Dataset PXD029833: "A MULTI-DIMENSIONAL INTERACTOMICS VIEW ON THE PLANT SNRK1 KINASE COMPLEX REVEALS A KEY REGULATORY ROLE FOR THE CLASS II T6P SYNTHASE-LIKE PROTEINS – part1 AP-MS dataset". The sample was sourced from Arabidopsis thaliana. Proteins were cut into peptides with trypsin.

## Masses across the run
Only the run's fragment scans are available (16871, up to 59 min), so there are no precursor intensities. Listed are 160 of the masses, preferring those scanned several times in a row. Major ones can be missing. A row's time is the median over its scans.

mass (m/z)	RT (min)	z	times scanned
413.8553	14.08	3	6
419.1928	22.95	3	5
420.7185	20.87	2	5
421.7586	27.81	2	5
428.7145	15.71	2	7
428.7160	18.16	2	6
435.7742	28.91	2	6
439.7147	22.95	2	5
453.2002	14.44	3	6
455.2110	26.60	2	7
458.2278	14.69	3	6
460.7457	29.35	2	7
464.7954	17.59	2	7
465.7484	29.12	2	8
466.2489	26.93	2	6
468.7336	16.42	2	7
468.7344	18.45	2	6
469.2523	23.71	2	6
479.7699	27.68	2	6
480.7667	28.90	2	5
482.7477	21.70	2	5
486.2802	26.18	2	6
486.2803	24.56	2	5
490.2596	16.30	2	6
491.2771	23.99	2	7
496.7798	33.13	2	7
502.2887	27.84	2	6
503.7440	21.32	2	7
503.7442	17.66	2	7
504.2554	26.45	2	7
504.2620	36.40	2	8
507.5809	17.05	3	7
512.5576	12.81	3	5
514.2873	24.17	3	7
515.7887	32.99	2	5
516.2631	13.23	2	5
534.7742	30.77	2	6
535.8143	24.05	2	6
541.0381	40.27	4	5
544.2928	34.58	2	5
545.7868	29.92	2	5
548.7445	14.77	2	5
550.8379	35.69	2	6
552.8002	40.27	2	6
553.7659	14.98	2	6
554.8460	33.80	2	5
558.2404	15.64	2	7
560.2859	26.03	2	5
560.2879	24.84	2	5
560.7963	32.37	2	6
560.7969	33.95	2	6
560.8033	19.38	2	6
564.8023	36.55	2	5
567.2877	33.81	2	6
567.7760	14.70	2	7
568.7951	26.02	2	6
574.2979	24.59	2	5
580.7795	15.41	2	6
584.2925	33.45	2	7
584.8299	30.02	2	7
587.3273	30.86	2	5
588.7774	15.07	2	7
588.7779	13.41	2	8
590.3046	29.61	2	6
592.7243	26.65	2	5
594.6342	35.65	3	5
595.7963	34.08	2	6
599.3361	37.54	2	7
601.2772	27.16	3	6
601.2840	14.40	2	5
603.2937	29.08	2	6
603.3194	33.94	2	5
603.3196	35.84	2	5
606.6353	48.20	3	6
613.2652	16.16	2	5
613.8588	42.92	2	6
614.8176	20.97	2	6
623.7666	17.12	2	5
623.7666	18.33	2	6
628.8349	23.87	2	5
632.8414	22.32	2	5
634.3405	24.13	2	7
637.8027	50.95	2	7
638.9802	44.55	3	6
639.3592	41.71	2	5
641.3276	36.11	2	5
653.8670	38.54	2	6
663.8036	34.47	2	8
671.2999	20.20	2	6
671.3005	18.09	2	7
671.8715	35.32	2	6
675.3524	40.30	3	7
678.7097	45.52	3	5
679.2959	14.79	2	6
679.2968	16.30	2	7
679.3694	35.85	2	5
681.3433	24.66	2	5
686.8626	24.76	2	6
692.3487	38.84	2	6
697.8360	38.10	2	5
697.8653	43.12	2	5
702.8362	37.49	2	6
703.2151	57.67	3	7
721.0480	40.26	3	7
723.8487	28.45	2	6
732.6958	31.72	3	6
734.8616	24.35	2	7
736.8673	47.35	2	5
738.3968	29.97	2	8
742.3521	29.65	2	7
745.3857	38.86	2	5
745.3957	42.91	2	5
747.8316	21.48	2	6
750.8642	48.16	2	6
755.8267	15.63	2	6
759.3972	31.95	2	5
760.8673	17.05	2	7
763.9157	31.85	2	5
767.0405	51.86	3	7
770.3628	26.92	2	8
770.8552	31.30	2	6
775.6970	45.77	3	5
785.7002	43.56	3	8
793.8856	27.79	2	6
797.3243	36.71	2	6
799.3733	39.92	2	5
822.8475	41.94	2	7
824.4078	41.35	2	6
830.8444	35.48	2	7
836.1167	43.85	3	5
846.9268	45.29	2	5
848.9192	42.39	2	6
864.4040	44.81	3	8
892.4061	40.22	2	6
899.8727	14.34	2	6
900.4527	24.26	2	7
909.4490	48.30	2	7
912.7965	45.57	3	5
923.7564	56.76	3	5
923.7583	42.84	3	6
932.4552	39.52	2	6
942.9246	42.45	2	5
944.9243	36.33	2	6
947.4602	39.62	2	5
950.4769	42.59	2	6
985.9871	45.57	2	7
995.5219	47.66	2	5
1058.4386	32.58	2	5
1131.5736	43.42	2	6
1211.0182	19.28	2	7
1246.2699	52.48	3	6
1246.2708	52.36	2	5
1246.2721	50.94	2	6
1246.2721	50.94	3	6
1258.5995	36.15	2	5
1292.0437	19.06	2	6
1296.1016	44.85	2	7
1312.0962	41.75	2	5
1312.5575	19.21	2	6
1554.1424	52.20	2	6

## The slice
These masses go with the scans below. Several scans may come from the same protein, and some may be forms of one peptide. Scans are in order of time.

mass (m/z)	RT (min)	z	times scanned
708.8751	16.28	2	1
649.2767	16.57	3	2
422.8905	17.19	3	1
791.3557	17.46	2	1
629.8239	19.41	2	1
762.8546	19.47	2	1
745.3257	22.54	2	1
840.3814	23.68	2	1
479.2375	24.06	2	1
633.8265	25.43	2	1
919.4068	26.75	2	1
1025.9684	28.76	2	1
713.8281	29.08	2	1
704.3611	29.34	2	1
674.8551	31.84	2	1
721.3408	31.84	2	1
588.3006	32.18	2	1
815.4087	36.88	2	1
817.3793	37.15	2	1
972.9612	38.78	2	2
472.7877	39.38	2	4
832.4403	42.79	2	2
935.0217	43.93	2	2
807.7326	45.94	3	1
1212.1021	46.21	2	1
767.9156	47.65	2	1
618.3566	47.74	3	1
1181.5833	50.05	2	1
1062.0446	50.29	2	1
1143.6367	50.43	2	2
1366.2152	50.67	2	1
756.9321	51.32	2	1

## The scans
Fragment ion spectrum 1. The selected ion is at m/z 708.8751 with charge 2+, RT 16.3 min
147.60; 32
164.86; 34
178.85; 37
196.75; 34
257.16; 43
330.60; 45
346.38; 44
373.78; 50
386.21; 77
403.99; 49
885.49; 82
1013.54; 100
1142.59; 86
Leading candidate: RVLDSNTVQEQK
Est. probability: 90%
Matched peaks: 885.49 (b8) | 1013.54 (b9) | 1142.59 (b10) | 257.16 (y2-H2O) | 386.21 (y3-H2O)

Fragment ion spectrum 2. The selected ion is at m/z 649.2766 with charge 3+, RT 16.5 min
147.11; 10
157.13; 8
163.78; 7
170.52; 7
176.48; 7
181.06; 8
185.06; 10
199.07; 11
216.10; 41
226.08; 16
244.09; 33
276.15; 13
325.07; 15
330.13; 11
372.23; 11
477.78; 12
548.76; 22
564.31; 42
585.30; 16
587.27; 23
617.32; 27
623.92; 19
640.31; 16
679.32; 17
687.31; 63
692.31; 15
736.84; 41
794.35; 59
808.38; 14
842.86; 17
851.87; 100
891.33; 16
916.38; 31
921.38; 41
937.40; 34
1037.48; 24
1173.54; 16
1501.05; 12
Leading candidate: NEDDVAEHVEEHHEEK
Est. probability: 99%
Matched peaks: 147.11 (y1) | 276.15 (y2) | 679.32 (y5) | 937.40 (y7) | 1173.54 (y9) | 587.27 (y9++) | 687.31 (y11++) | 736.84 (y12++) | 794.35 (y13++) | 851.87 (y14++) | 916.38 (y15++) | 244.09 (b2) | 842.86 (y14-H2O++) | 226.08 (b2-H2O) | 216.10 (a2) | 330.13 (internal DDV)

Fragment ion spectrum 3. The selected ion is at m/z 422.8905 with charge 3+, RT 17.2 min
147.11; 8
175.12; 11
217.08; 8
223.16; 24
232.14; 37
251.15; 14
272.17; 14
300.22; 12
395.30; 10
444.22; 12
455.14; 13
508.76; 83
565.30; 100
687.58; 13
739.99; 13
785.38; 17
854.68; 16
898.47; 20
Leading candidate: HLSESLRPDGR
Est. probability: 90%
Matched peaks: 175.12 (y1) | 232.14 (y2) | 444.22 (y4) | 508.76 (y9++) | 565.30 (y10++) | 251.15 (b2) | 223.16 (a2) | 217.08 (internal SE)

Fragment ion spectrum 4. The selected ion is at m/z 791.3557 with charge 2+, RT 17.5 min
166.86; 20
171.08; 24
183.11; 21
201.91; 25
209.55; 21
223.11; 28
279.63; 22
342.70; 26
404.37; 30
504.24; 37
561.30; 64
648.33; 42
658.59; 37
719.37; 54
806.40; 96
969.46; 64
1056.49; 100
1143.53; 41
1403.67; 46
Leading candidate: YSTSSSYSASPSTTR
Est. probability: 99%
Matched peaks: 561.30 (y5) | 648.33 (y6) | 719.37 (y7) | 806.40 (y8) | 969.46 (y9) | 1056.49 (y10) | 1143.53 (y11) | 223.11 (a2)

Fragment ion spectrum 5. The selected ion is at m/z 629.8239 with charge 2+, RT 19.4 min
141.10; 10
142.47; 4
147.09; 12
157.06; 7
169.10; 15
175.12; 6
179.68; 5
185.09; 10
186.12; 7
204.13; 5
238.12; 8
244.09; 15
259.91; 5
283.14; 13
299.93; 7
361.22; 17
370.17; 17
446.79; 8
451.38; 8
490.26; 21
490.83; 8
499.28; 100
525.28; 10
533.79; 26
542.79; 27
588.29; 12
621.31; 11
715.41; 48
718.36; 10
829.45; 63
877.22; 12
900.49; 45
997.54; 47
Leading candidate: SSSPANSPAVSVR
Est. probability: 99%
Matched peaks: 175.12 (y1) | 361.22 (y3) | 715.41 (y7) | 829.45 (y8) | 900.49 (y9) | 997.54 (y10) | 499.28 (y10++) | 542.79 (y11++) | 533.79 (y11-H2O++) | 157.06 (b2-H2O) | 244.09 (b3-H2O) | 621.31 (p-NH3++) | 141.10 (internal PA-CO) | 169.10 (internal PA) | 185.09 (internal SP) | 283.14 (internal PAN) | 370.17 (internal SPAN)

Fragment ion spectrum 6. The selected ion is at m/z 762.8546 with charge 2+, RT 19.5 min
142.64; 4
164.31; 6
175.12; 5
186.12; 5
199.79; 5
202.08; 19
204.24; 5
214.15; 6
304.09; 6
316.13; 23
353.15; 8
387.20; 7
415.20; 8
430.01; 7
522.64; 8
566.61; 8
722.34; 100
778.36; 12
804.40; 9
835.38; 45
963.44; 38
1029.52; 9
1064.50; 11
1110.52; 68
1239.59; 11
Leading candidate: SNNVFQGSSSSASPR
Est. probability: 99%
Matched peaks: 175.12 (y1) | 778.36 (y8) | 835.38 (y9) | 963.44 (y10) | 1110.52 (y11) | 202.08 (b2) | 316.13 (b3) | 415.20 (b4) | 387.20 (a4)

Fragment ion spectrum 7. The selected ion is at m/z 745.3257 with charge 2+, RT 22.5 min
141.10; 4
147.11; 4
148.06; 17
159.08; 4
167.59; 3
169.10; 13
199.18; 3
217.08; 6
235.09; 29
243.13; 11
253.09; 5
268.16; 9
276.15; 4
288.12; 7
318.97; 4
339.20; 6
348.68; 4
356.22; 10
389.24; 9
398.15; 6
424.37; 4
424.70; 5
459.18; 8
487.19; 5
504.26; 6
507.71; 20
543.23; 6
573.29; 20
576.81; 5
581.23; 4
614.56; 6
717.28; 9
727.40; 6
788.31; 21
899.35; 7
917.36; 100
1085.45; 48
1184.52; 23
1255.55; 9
Leading candidate: HDYATEAEPAVASE
Est. probability: 99%
Matched peaks: 148.06 (y1) | 235.09 (y2) | 573.29 (y6) | 253.09 (b2) | 487.19 (b4) | 717.28 (b6) | 788.31 (b7) | 917.36 (b8) | 459.18 (b8++) | 507.71 (b9++) | 1085.45 (b10) | 543.23 (b10++) | 1184.52 (b11) | 1255.55 (b12) | 217.08 (y2-H2O) | 288.12 (y3-H2O) | 398.15 (b3-H2O) | 899.35 (b8-H2O) | 141.10 (internal PA-CO) | 159.08 (internal AS) | 169.10 (internal PA) | 268.16 (internal PAV) | 339.20 (internal PAVA)

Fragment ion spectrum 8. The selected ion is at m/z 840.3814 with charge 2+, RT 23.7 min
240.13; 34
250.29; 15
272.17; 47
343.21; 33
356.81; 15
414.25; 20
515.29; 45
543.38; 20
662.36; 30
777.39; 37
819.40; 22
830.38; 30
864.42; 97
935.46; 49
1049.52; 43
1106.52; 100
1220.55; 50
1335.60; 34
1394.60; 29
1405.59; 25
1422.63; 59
Leading candidate: ASVSDNGNASDFTAAPR
Est. probability: 99%
Matched peaks: 272.17 (y2) | 343.21 (y3) | 414.25 (y4) | 515.29 (y5) | 662.36 (y6) | 777.39 (y7) | 864.42 (y8) | 935.46 (y9) | 1049.52 (y10) | 1106.52 (y11) | 1220.55 (y12) | 1335.60 (y13) | 1422.63 (y14) | 1405.59 (y14-NH3) | 240.13 (b3-H2O)

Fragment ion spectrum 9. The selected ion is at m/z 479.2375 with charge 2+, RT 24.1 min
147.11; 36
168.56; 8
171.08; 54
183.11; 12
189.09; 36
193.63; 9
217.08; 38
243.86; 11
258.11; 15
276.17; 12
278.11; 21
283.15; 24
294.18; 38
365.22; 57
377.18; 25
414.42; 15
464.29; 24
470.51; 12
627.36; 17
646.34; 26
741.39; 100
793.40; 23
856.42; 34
Leading candidate: TDNYVAFK
Est. probability: 99%
Matched peaks: 147.11 (y1) | 294.18 (y2) | 365.22 (y3) | 464.29 (y4) | 741.39 (y6) | 856.42 (y7) | 217.08 (b2) | 276.17 (y2-H2O) | 189.09 (a2) | 278.11 (internal NY) | 377.18 (internal NYV)

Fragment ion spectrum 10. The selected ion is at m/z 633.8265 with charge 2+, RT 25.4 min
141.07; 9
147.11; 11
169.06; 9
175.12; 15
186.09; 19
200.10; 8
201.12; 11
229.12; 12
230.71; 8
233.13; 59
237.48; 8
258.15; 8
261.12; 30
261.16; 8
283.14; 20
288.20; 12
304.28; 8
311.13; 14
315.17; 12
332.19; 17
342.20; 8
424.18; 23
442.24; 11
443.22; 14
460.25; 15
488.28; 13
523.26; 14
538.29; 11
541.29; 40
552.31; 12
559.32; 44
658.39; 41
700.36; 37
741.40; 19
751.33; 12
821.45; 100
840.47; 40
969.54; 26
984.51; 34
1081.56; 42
Leading candidate: ANPYYVVQQGK
Est. probability: 99%
Matched peaks: 147.11 (y1) | 332.19 (y3) | 460.25 (y4) | 559.32 (y5) | 658.39 (y6) | 821.45 (y7) | 984.51 (y8) | 1081.56 (y9) | 541.29 (y9++) | 186.09 (b2) | 283.14 (b3) | 315.17 (y3-NH3) | 442.24 (y4-H2O) | 443.22 (y4-NH3) | 169.06 (b2-NH3) | 233.13 (internal PY-CO) | 261.12 (internal PY) | 424.18 (internal PYY)

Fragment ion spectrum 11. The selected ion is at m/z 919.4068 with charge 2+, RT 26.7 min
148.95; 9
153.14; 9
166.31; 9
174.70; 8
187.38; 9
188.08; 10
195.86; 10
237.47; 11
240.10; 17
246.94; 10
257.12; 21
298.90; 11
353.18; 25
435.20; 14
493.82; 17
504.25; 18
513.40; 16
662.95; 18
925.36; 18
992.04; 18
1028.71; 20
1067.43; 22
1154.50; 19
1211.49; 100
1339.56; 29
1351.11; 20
Leading candidate: ELQQQGSAATEMEMER
Est. probability: 90%
Matched peaks: 435.20 (y3) | 925.36 (y7) | 1067.43 (y9) | 1154.50 (y10) | 1211.49 (y11) | 1339.56 (y12) | 353.18 (b3-H2O) | 257.12 (internal QQ)

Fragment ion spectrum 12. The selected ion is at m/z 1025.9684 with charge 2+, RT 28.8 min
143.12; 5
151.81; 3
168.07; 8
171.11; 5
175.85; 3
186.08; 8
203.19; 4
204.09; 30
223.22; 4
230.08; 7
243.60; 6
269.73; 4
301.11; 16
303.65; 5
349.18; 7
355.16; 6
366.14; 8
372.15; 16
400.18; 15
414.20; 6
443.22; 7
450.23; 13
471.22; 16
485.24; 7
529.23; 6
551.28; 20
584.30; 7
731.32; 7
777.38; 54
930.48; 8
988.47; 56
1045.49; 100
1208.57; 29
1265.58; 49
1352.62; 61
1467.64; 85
Leading candidate: AVNDALDSGYGPNPETTSSR
Est. probability: 99%
Matched peaks: 349.18 (y3) | 450.23 (y4) | 551.28 (y5) | 777.38 (y7) | 988.47 (y9) | 1045.49 (y10) | 1265.58 (y12) | 1352.62 (y13) | 1467.64 (y14) | 171.11 (b2) | 400.18 (b4) | 471.22 (b5) | 584.30 (b6) | 143.12 (a2) | 443.22 (a5) | 230.08 (internal ND) | 301.11 (internal NDA) | 414.20 (internal NDAL)

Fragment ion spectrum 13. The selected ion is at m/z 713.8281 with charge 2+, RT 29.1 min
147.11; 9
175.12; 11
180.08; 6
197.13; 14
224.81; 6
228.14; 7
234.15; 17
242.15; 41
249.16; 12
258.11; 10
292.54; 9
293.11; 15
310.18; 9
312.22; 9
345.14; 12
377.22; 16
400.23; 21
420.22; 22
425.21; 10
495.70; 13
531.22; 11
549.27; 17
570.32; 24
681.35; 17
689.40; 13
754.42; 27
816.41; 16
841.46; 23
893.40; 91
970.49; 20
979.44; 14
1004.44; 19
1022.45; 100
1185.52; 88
Leading candidate: AGLYESEQEWSK
Est. probability: 99%
Matched peaks: 147.11 (y1) | 234.15 (y2) | 420.22 (y3) | 549.27 (y4) | 893.40 (y7) | 1022.45 (y8) | 1185.52 (y9) | 242.15 (b3) | 1004.44 (y8-H2O) | 258.11 (internal EQ) | 293.11 (internal YE) | 345.14 (internal SEQ) | 531.22 (internal QEWS)

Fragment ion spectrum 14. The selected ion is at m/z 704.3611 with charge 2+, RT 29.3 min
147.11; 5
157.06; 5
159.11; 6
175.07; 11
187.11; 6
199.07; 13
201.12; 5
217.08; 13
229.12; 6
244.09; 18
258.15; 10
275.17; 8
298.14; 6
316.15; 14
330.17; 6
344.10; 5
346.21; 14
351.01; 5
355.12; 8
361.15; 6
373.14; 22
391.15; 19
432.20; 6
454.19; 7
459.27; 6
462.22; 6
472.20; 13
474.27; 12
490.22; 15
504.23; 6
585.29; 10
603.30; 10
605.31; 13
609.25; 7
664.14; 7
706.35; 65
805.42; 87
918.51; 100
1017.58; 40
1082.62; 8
Leading candidate: SSSEVLVTMQAQK
Est. probability: 99%
Matched peaks: 147.11 (y1) | 275.17 (y2) | 346.21 (y3) | 474.27 (y4) | 605.31 (y5) | 706.35 (y6) | 805.42 (y7) | 918.51 (y8) | 1017.58 (y9) | 175.07 (b2) | 391.15 (b4) | 490.22 (b5) | 603.30 (b6) | 258.15 (y2-NH3) | 157.06 (b2-H2O) | 244.09 (b3-H2O) | 373.14 (b4-H2O) | 472.20 (b5-H2O) | 462.22 (a5) | 199.07 (internal SE-H2O) | 201.12 (internal VT) | 217.08 (internal SE) | 229.12 (internal EV) | 298.14 (internal SEV-H2O) | 316.15 (internal SEV) | 361.15 (internal TMQ)

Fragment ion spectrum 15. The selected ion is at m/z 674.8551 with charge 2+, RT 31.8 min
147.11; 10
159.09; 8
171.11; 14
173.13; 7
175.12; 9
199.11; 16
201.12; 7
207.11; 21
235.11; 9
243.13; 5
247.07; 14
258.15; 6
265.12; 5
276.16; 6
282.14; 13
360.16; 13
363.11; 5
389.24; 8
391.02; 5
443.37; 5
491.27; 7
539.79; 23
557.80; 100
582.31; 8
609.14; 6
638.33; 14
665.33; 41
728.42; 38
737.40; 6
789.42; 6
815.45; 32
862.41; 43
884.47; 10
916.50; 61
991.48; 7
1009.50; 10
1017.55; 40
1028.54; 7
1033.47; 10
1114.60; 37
Leading candidate: YAPTTSPLEIEK
Est. probability: 99%
Matched peaks: 147.11 (y1) | 276.16 (y2) | 389.24 (y3) | 728.42 (y6) | 815.45 (y7) | 916.50 (y8) | 1017.55 (y9) | 1114.60 (y10) | 557.80 (y10++) | 235.11 (b2) | 258.15 (y2-H2O) | 207.11 (a2) | 171.11 (internal PT-CO) | 199.11 (internal PT) | 243.13 (internal LE) | 582.31 (internal PLEIE)

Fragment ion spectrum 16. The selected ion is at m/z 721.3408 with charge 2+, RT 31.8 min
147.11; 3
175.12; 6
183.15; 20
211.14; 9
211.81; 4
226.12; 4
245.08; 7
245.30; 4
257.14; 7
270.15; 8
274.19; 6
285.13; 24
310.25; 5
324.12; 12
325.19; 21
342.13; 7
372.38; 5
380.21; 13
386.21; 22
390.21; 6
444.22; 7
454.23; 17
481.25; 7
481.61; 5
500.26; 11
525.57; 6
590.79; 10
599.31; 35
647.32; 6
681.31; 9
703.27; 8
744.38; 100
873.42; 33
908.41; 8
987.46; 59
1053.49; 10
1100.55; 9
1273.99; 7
Leading candidate: EDPLNEPFNPNR
Est. probability: 99%
Matched peaks: 175.12 (y1) | 386.21 (y3) | 500.26 (y4) | 647.32 (y5) | 744.38 (y6) | 873.42 (y7) | 987.46 (y8) | 1100.55 (y9) | 599.31 (y10++) | 245.08 (b2) | 342.13 (b3) | 590.79 (y10-NH3++) | 324.12 (b3-H2O) | 183.15 (internal PL-CO) | 211.14 (internal PL) | 325.19 (internal PLN) | 454.23 (internal PLNE)

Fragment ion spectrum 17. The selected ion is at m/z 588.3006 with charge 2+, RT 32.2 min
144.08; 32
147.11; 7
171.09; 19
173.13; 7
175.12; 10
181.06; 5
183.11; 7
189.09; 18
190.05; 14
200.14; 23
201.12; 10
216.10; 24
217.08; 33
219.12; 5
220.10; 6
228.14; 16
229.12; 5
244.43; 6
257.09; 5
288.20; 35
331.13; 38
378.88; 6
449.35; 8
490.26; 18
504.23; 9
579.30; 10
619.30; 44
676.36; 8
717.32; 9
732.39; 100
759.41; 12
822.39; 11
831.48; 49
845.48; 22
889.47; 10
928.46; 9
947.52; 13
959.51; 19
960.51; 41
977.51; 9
Leading candidate: SENILESDLR
Est. probability: 99%
Matched peaks: 175.12 (y1) | 288.20 (y2) | 490.26 (y4) | 619.30 (y5) | 732.39 (y6) | 845.48 (y7) | 959.51 (y8) | 217.08 (b2) | 331.13 (b3) | 189.09 (a2) | 579.30 (p-H2O++) | 200.14 (internal NI-CO) | 201.12 (internal DL-CO) | 228.14 (internal NI) | 229.12 (internal DL)

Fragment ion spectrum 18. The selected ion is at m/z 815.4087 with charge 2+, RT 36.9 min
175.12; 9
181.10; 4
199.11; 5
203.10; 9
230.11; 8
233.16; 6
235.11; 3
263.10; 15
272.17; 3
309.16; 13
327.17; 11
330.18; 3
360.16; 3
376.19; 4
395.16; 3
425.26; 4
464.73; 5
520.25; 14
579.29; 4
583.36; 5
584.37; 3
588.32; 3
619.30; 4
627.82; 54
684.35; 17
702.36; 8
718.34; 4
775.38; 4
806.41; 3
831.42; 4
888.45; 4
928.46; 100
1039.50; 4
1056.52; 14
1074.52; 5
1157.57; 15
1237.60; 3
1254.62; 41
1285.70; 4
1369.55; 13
Leading candidate: FDLPTQPENYLHR
Est. probability: 99%
Matched peaks: 175.12 (y1) | 425.26 (y3) | 588.32 (y4) | 702.36 (y5) | 831.42 (y6) | 928.46 (y7) | 464.73 (y7++) | 1056.52 (y8) | 1157.57 (y9) | 579.29 (y9++) | 1254.62 (y10) | 627.82 (y10++) | 684.35 (y11++) | 263.10 (b2) | 376.19 (b3) | 1039.50 (y8-NH3) | 520.25 (y8-NH3++) | 1237.60 (y10-NH3) | 619.30 (y10-NH3++) | 235.11 (a2) | 806.41 (p-H2O++) | 181.10 (internal PT-H2O) | 199.11 (internal PT) | 230.11 (internal TQ) | 309.16 (internal PTQ-H2O) | 327.17 (internal PTQ)

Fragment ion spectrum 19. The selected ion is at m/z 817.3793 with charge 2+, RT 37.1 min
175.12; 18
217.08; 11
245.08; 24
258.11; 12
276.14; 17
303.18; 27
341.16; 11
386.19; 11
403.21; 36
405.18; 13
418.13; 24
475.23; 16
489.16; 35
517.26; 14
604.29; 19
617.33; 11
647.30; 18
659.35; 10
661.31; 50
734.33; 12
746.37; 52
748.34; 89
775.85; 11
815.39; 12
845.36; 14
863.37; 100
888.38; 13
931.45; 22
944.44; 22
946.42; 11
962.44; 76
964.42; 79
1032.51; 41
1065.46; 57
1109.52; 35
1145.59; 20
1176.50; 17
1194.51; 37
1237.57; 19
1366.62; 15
Leading candidate: (ac)-MDEALTNASAIGDQR
Est. probability: 99%
Matched peaks: 175.12 (y1) | 303.18 (y2) | 475.23 (y4) | 659.35 (y6) | 746.37 (y7) | 931.45 (y9) | 1032.51 (y10) | 1145.59 (y11) | 418.13 (b3) | 489.16 (b4) | 888.38 (b8)

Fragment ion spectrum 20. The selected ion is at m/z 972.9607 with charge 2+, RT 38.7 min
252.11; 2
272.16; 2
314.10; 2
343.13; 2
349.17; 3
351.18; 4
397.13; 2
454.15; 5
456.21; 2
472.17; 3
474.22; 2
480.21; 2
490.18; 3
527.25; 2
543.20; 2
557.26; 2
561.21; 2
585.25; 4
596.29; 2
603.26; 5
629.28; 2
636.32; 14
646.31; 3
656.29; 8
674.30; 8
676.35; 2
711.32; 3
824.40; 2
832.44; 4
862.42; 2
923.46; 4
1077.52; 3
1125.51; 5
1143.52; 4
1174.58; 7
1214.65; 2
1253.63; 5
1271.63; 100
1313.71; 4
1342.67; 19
Leading candidate: ESDTGLAPPSQWDLVSDK
Est. probability: 90%
Matched peaks: 349.17 (y3) | 676.35 (y6) | 1077.52 (y9) | 1174.58 (y10) | 1271.63 (y11) | 636.32 (y11++) | 1342.67 (y12) | 490.18 (b5) | 603.26 (b6) | 674.30 (b7) | 1253.63 (y11-H2O) | 314.10 (b3-H2O) | 472.17 (b5-H2O) | 585.25 (b6-H2O) | 656.29 (b7-H2O) | 646.31 (a7) | 272.16 (internal TGL) | 596.29 (internal PPSQW)

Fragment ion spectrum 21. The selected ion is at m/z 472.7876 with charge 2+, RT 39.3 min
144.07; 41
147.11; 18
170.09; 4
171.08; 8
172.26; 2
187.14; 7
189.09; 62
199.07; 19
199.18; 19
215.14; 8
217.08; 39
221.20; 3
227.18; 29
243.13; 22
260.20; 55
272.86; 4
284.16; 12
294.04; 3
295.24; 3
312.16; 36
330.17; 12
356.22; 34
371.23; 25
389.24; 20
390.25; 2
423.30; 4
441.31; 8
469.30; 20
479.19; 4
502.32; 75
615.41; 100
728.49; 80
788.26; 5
Leading candidate: ESLLELLK
Est. probability: 90%
Competing matches: ESLLLELK (5%)
The peaks leave doubt about the order of one residue pair.
Matched peaks for the first candidate: 147.11 (y1) | 260.20 (y2) | 502.32 (y4) | 615.41 (y5) | 728.49 (y6) | 217.08 (b2) | 330.17 (b3) | 199.07 (b2-H2O) | 312.16 (b3-H2O) | 189.09 (a2) | 199.18 (internal LL-CO) | 215.14 (internal LE-CO) | 227.18 (internal LL) | 243.13 (internal LE) | 356.22 (internal LLE) | 469.30 (internal LLEL)

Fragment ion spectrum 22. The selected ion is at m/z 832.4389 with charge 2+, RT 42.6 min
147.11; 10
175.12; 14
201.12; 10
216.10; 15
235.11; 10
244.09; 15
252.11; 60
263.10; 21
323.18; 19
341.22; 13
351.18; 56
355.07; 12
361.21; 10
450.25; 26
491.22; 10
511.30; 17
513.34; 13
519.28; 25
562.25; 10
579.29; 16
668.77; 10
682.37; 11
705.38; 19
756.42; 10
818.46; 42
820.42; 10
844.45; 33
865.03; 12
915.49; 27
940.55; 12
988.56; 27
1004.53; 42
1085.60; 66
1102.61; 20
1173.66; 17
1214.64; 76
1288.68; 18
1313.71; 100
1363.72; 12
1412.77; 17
Leading candidate: FDIDANGILSVSAVDK
Est. probability: 90%
Matched peaks: 147.11 (y1) | 361.21 (y3) | 519.28 (y5) | 705.38 (y7) | 818.46 (y8) | 988.56 (y10) | 1102.61 (y11) | 1173.66 (y12) | 1288.68 (y13) | 263.10 (b2) | 491.22 (b4) | 562.25 (b5) | 1085.60 (y11-NH3) | 235.11 (a2)

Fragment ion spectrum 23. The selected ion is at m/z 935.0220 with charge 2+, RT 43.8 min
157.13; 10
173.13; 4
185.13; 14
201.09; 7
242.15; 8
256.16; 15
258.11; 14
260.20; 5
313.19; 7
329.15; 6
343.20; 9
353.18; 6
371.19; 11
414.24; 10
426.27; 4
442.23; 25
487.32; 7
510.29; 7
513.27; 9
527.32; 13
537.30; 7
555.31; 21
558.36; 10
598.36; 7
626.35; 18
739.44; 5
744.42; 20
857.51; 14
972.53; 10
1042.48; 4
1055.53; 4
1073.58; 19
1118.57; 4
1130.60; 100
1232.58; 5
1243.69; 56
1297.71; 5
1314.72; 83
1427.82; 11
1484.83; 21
Leading candidate: AIAEGIALGTDIGEANLLK
Est. probability: 99%
Matched peaks: 260.20 (y2) | 487.32 (y4) | 558.36 (y5) | 744.42 (y7) | 857.51 (y8) | 972.53 (y9) | 1073.58 (y10) | 1130.60 (y11) | 1243.69 (y12) | 1314.72 (y13) | 1427.82 (y14) | 1484.83 (y15) | 185.13 (b2) | 256.16 (b3) | 442.23 (b5) | 555.31 (b6) | 626.35 (b7) | 739.44 (b8) | 1297.71 (y13-NH3) | 157.13 (a2) | 414.24 (a5) | 527.32 (a6) | 598.36 (a7) | 201.09 (internal AE) | 242.15 (internal GIA) | 258.11 (internal AEG) | 343.20 (internal ALGT)

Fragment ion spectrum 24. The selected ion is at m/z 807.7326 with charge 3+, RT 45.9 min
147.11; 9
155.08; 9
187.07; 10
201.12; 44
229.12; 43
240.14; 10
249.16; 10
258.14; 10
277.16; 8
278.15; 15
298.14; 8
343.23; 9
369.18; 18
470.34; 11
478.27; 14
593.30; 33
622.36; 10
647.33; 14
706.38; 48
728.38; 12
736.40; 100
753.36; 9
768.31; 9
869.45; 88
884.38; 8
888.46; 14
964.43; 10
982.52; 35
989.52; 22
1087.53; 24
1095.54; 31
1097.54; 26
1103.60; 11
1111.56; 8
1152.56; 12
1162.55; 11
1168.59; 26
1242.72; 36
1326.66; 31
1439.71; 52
Leading candidate: VEESGEHTILGTGELYLDSIMK
Est. probability: 99%
Matched peaks: 147.11 (y1) | 278.15 (y2) | 478.27 (y4) | 593.30 (y5) | 706.38 (y6) | 869.45 (y7) | 982.52 (y8) | 1111.56 (y9) | 1168.59 (y10) | 1326.66 (y12) | 229.12 (b2) | 768.31 (b7) | 1095.54 (b10) | 1152.56 (b11) | 964.43 (b9-H2O) | 201.12 (a2) | 187.07 (internal GE) | 249.16 (internal LY-CO) | 277.16 (internal LY)

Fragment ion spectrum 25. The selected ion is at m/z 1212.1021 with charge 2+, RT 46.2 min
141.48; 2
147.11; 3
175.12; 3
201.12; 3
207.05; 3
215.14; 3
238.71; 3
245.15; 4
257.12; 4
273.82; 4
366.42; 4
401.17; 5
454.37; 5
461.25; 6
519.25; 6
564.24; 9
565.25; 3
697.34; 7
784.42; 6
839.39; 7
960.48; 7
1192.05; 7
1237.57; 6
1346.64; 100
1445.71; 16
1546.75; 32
Leading candidate: GSQQYISLTVPELTQQMWDAK
Est. probability: 90%
Matched peaks: 147.11 (y1) | 519.25 (y4) | 1346.64 (y11) | 1445.71 (y12) | 1546.75 (y13) | 401.17 (b4) | 564.24 (b5) | 201.12 (y2-NH3) | 960.48 (b9-H2O) | 215.14 (internal LT) | 257.12 (internal QQ)

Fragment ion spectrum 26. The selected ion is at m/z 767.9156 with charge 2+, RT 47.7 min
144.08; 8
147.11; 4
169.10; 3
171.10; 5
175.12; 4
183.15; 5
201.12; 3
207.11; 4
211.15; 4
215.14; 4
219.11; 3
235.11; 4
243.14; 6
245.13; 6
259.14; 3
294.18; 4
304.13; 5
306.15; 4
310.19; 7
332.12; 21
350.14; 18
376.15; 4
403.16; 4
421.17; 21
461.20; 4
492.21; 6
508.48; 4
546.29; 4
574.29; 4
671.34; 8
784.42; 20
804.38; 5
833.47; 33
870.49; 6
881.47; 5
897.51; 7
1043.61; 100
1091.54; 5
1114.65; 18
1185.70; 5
Leading candidate: DSFAAPLPFSEILK
Est. probability: 90%
Matched peaks: 147.11 (y1) | 833.47 (y7) | 1043.61 (y9) | 1114.65 (y10) | 1185.70 (y11) | 350.14 (b3) | 421.17 (b4) | 492.21 (b5) | 332.12 (b3-H2O) | 403.16 (b4-H2O) | 169.10 (internal AP) | 183.15 (internal PL-CO) | 207.11 (internal SF-CO) | 211.15 (internal PL) | 215.14 (internal EI-CO) | 219.11 (internal FA) | 235.11 (internal SF) | 243.14 (internal EI) | 245.13 (internal PF) | 306.15 (internal SFA) | 461.20 (internal PFSE) | 574.29 (internal PFSEI) | 671.34 (internal PLPFSE)

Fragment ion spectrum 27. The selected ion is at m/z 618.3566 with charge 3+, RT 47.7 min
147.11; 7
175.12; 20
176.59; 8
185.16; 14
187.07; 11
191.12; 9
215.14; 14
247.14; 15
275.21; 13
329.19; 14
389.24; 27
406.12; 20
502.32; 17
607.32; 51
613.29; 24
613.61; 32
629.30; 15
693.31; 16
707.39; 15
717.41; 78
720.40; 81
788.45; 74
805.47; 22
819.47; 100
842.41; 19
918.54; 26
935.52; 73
Leading candidate: VQHELLVVFASQLLEK
Est. probability: 99%
Matched peaks: 147.11 (y1) | 389.24 (y3) | 502.32 (y4) | 717.41 (y6) | 788.45 (y7) | 935.52 (y8) | 607.32 (b5) | 720.40 (b6) | 819.47 (b7) | 918.54 (b8) | 247.14 (internal VF)

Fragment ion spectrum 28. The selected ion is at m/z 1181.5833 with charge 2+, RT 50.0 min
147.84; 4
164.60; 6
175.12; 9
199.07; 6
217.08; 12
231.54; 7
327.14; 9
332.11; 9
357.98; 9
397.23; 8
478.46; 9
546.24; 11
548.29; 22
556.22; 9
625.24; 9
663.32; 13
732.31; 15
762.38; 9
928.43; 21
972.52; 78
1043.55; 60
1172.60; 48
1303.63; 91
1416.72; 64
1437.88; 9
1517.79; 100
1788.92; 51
Leading candidate: EDSELSALTLMEAPLVDMEIR
Est. probability: 99%
Matched peaks: 175.12 (y1) | 548.29 (y4) | 663.32 (y5) | 762.38 (y6) | 972.52 (y8) | 1043.55 (y9) | 1172.60 (y10) | 1303.63 (y11) | 1416.72 (y12) | 1517.79 (y13) | 1788.92 (y16) | 332.11 (b3) | 732.31 (b7) | 556.22 (b5-H2O) | 928.43 (b9-H2O) | 217.08 (a2)

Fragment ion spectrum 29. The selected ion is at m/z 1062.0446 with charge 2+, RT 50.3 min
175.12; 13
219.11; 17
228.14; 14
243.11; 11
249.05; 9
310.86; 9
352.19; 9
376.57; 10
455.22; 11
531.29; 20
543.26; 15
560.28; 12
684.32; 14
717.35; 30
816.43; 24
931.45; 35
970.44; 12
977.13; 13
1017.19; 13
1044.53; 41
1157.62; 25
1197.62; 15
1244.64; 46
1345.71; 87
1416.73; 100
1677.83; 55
Leading candidate: FAVQNFATSLLDVADNLER
Est. probability: 99%
Matched peaks: 175.12 (y1) | 531.29 (y4) | 717.35 (y6) | 816.43 (y7) | 931.45 (y8) | 1044.53 (y9) | 1157.62 (y10) | 1244.64 (y11) | 1345.71 (y12) | 1416.73 (y13) | 1677.83 (y15) | 219.11 (b2) | 560.28 (b5) | 543.26 (b5-NH3) | 228.14 (internal VQ) | 243.11 (internal QN)

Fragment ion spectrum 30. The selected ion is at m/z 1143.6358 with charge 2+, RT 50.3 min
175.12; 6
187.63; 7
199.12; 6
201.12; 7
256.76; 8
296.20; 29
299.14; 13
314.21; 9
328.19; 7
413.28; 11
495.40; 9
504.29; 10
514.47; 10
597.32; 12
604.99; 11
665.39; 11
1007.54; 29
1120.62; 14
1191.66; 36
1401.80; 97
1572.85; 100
Leading candidate: VTLVDSVGNPIAILNDIEIYK
Est. probability: 90%
Matched peaks: 665.39 (y5) | 1007.54 (y8) | 1120.62 (y9) | 1191.66 (y10) | 1401.80 (y12) | 1572.85 (y14) | 201.12 (b2) | 314.21 (b3) | 413.28 (b4) | 296.20 (b3-H2O) | 597.32 (b6-H2O) | 328.19 (internal LVD)

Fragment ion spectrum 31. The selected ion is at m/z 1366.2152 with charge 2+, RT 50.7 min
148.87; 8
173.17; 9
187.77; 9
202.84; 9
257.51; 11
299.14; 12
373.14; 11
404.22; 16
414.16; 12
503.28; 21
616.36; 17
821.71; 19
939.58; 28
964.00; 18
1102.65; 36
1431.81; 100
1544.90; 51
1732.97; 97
Leading candidate: SYGFTDSQISTIITDYPLLLVADAK
Est. probability: 90%
Matched peaks: 404.22 (y4) | 503.28 (y5) | 616.36 (y6) | 939.58 (y9) | 1102.65 (y10) | 1431.81 (y13) | 1544.90 (y14) | 1732.97 (y16)

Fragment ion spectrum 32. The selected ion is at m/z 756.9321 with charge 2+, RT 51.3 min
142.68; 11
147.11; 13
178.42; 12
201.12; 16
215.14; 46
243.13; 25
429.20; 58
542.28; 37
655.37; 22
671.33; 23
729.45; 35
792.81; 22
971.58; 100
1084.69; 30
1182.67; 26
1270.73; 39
Leading candidate: IEDAIEILEQVLK
Est. probability: 99%
Matched peaks: 147.11 (y1) | 729.45 (y6) | 971.58 (y8) | 1270.73 (y11) | 243.13 (b2) | 429.20 (b4) | 542.28 (b5) | 671.33 (b6) | 215.14 (a2)

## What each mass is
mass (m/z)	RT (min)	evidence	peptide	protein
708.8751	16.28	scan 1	RVLDSNTVQEQK	SMC3
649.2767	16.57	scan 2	NEDDVAEHVEEHHEEK	At1g52360
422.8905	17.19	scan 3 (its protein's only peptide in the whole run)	HLSESLRPDGR	Ribosomal RNA-processing protein 43 (Q9ZUI4) (rests on one peptide)
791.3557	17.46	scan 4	YSTSSSYSASPSTTR	DRP3A
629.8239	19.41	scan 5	SSSPANSPAVSVR	Uncharacterized protein T31B5_80 (Q9LYV0)
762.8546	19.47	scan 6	SNNVFQGSSSSASPR	Uncharacterized protein (A0A5S9XIU0)
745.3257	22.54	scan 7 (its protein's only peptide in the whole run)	HDYATEAEPAVASE	MPC4 (rests on one peptide)
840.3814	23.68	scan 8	ASVSDNGNASDFTAAPR	PVA12
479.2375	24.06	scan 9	TDNYVAFK	PVA12 (or a close relative)
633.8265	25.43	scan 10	ANPYYVVQQGK	SMC3
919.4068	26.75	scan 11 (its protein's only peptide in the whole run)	ELQQQGSAATEMEMER	RID3 (rests on one peptide)
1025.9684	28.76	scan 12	AVNDALDSGYGPNPETTSSR	COQ6
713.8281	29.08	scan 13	AGLYESEQEWSK	CSN4
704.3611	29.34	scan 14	SSSEVLVTMQAQK	PVA12
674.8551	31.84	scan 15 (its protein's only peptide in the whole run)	YAPTTSPLEIEK	GPX3 (rests on one peptide)
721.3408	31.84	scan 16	EDPLNEPFNPNR	Mge1
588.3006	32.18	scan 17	SENILESDLR	At2g02160
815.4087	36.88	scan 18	FDLPTQPENYLHR	EIF4A1 (or a close relative)
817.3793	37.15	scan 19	(ac)-MDEALTNASAIGDQR	CSN4
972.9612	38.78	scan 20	ESDTGLAPPSQWDLVSDK	RPT1A
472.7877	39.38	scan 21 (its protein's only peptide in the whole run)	ESLLELLK	Uncharacterized protein (Q0WLR6) (rests on one peptide)
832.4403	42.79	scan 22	FDIDANGILSVSAVDK	HSP70-6
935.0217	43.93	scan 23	AIAEGIALGTDIGEANLLK	COQ6
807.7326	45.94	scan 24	VEESGEHTILGTGELYLDSIMK	CLO
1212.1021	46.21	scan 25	GSQQYISLTVPELTQQMWDAK	TUBB1
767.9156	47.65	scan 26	DSFAAPLPFSEILK	At2g02160
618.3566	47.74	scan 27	VQHELLVVFASQLLEK	Cullin-1 (A0A7G2EVP4)
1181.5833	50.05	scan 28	EDSELSALTLMEAPLVDMEIR	GET3B
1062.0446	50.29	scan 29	FAVQNFATSLLDVADNLER	Mge1
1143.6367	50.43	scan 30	VTLVDSVGNPIAILNDIEIYK	APS4
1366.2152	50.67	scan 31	SYGFTDSQISTIITDYPLLLVADAK	Mitochondrial transcription termination factor family protein (A0A654EKM3)
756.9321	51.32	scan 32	IEDAIEILEQVLK	KLCR1

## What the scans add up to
- Scans 1 and 10: 2 peptides of Structural maintenance of chromosomes protein 3 (SMC3, Q56YN8). These scans cover residues 133-143 and 404-415 of its 1204 residues.
- Scans 8, 9 and 14: 3 peptides of Vesicle-associated protein 1-2 (PVA12, Q9SHC8). These scans cover residues 33-40, 62-74 and 146-162 of its 239 residues. 1 of the peptides could also come from a close relative.
- Scans 12 and 23: 2 peptides of Ubiquinone biosynthesis monooxygenase COQ6, mitochondrial (COQ6, A0A5S9XFA2). These scans cover residues 324-343 and 423-441 of its 507 residues.
- Scans 13 and 19: 2 peptides of COP9 signalosome complex subunit 4 (CSN4, Q8L5U0). These scans cover residues 1-15 and 103-114 of its 397 residues.
- Scans 16 and 29: 2 peptides of GrpE protein homolog 1, mitochondrial (Mge1, Q9FLP3). These scans cover residues 168-186 and 237-248 of its 302 residues.
- Scans 17 and 26: 2 peptides of Zinc finger CCCH domain-containing protein 17 (At2g02160, Q9ZUM0). These scans cover residues 356-365 and 521-534 of its 669 residues.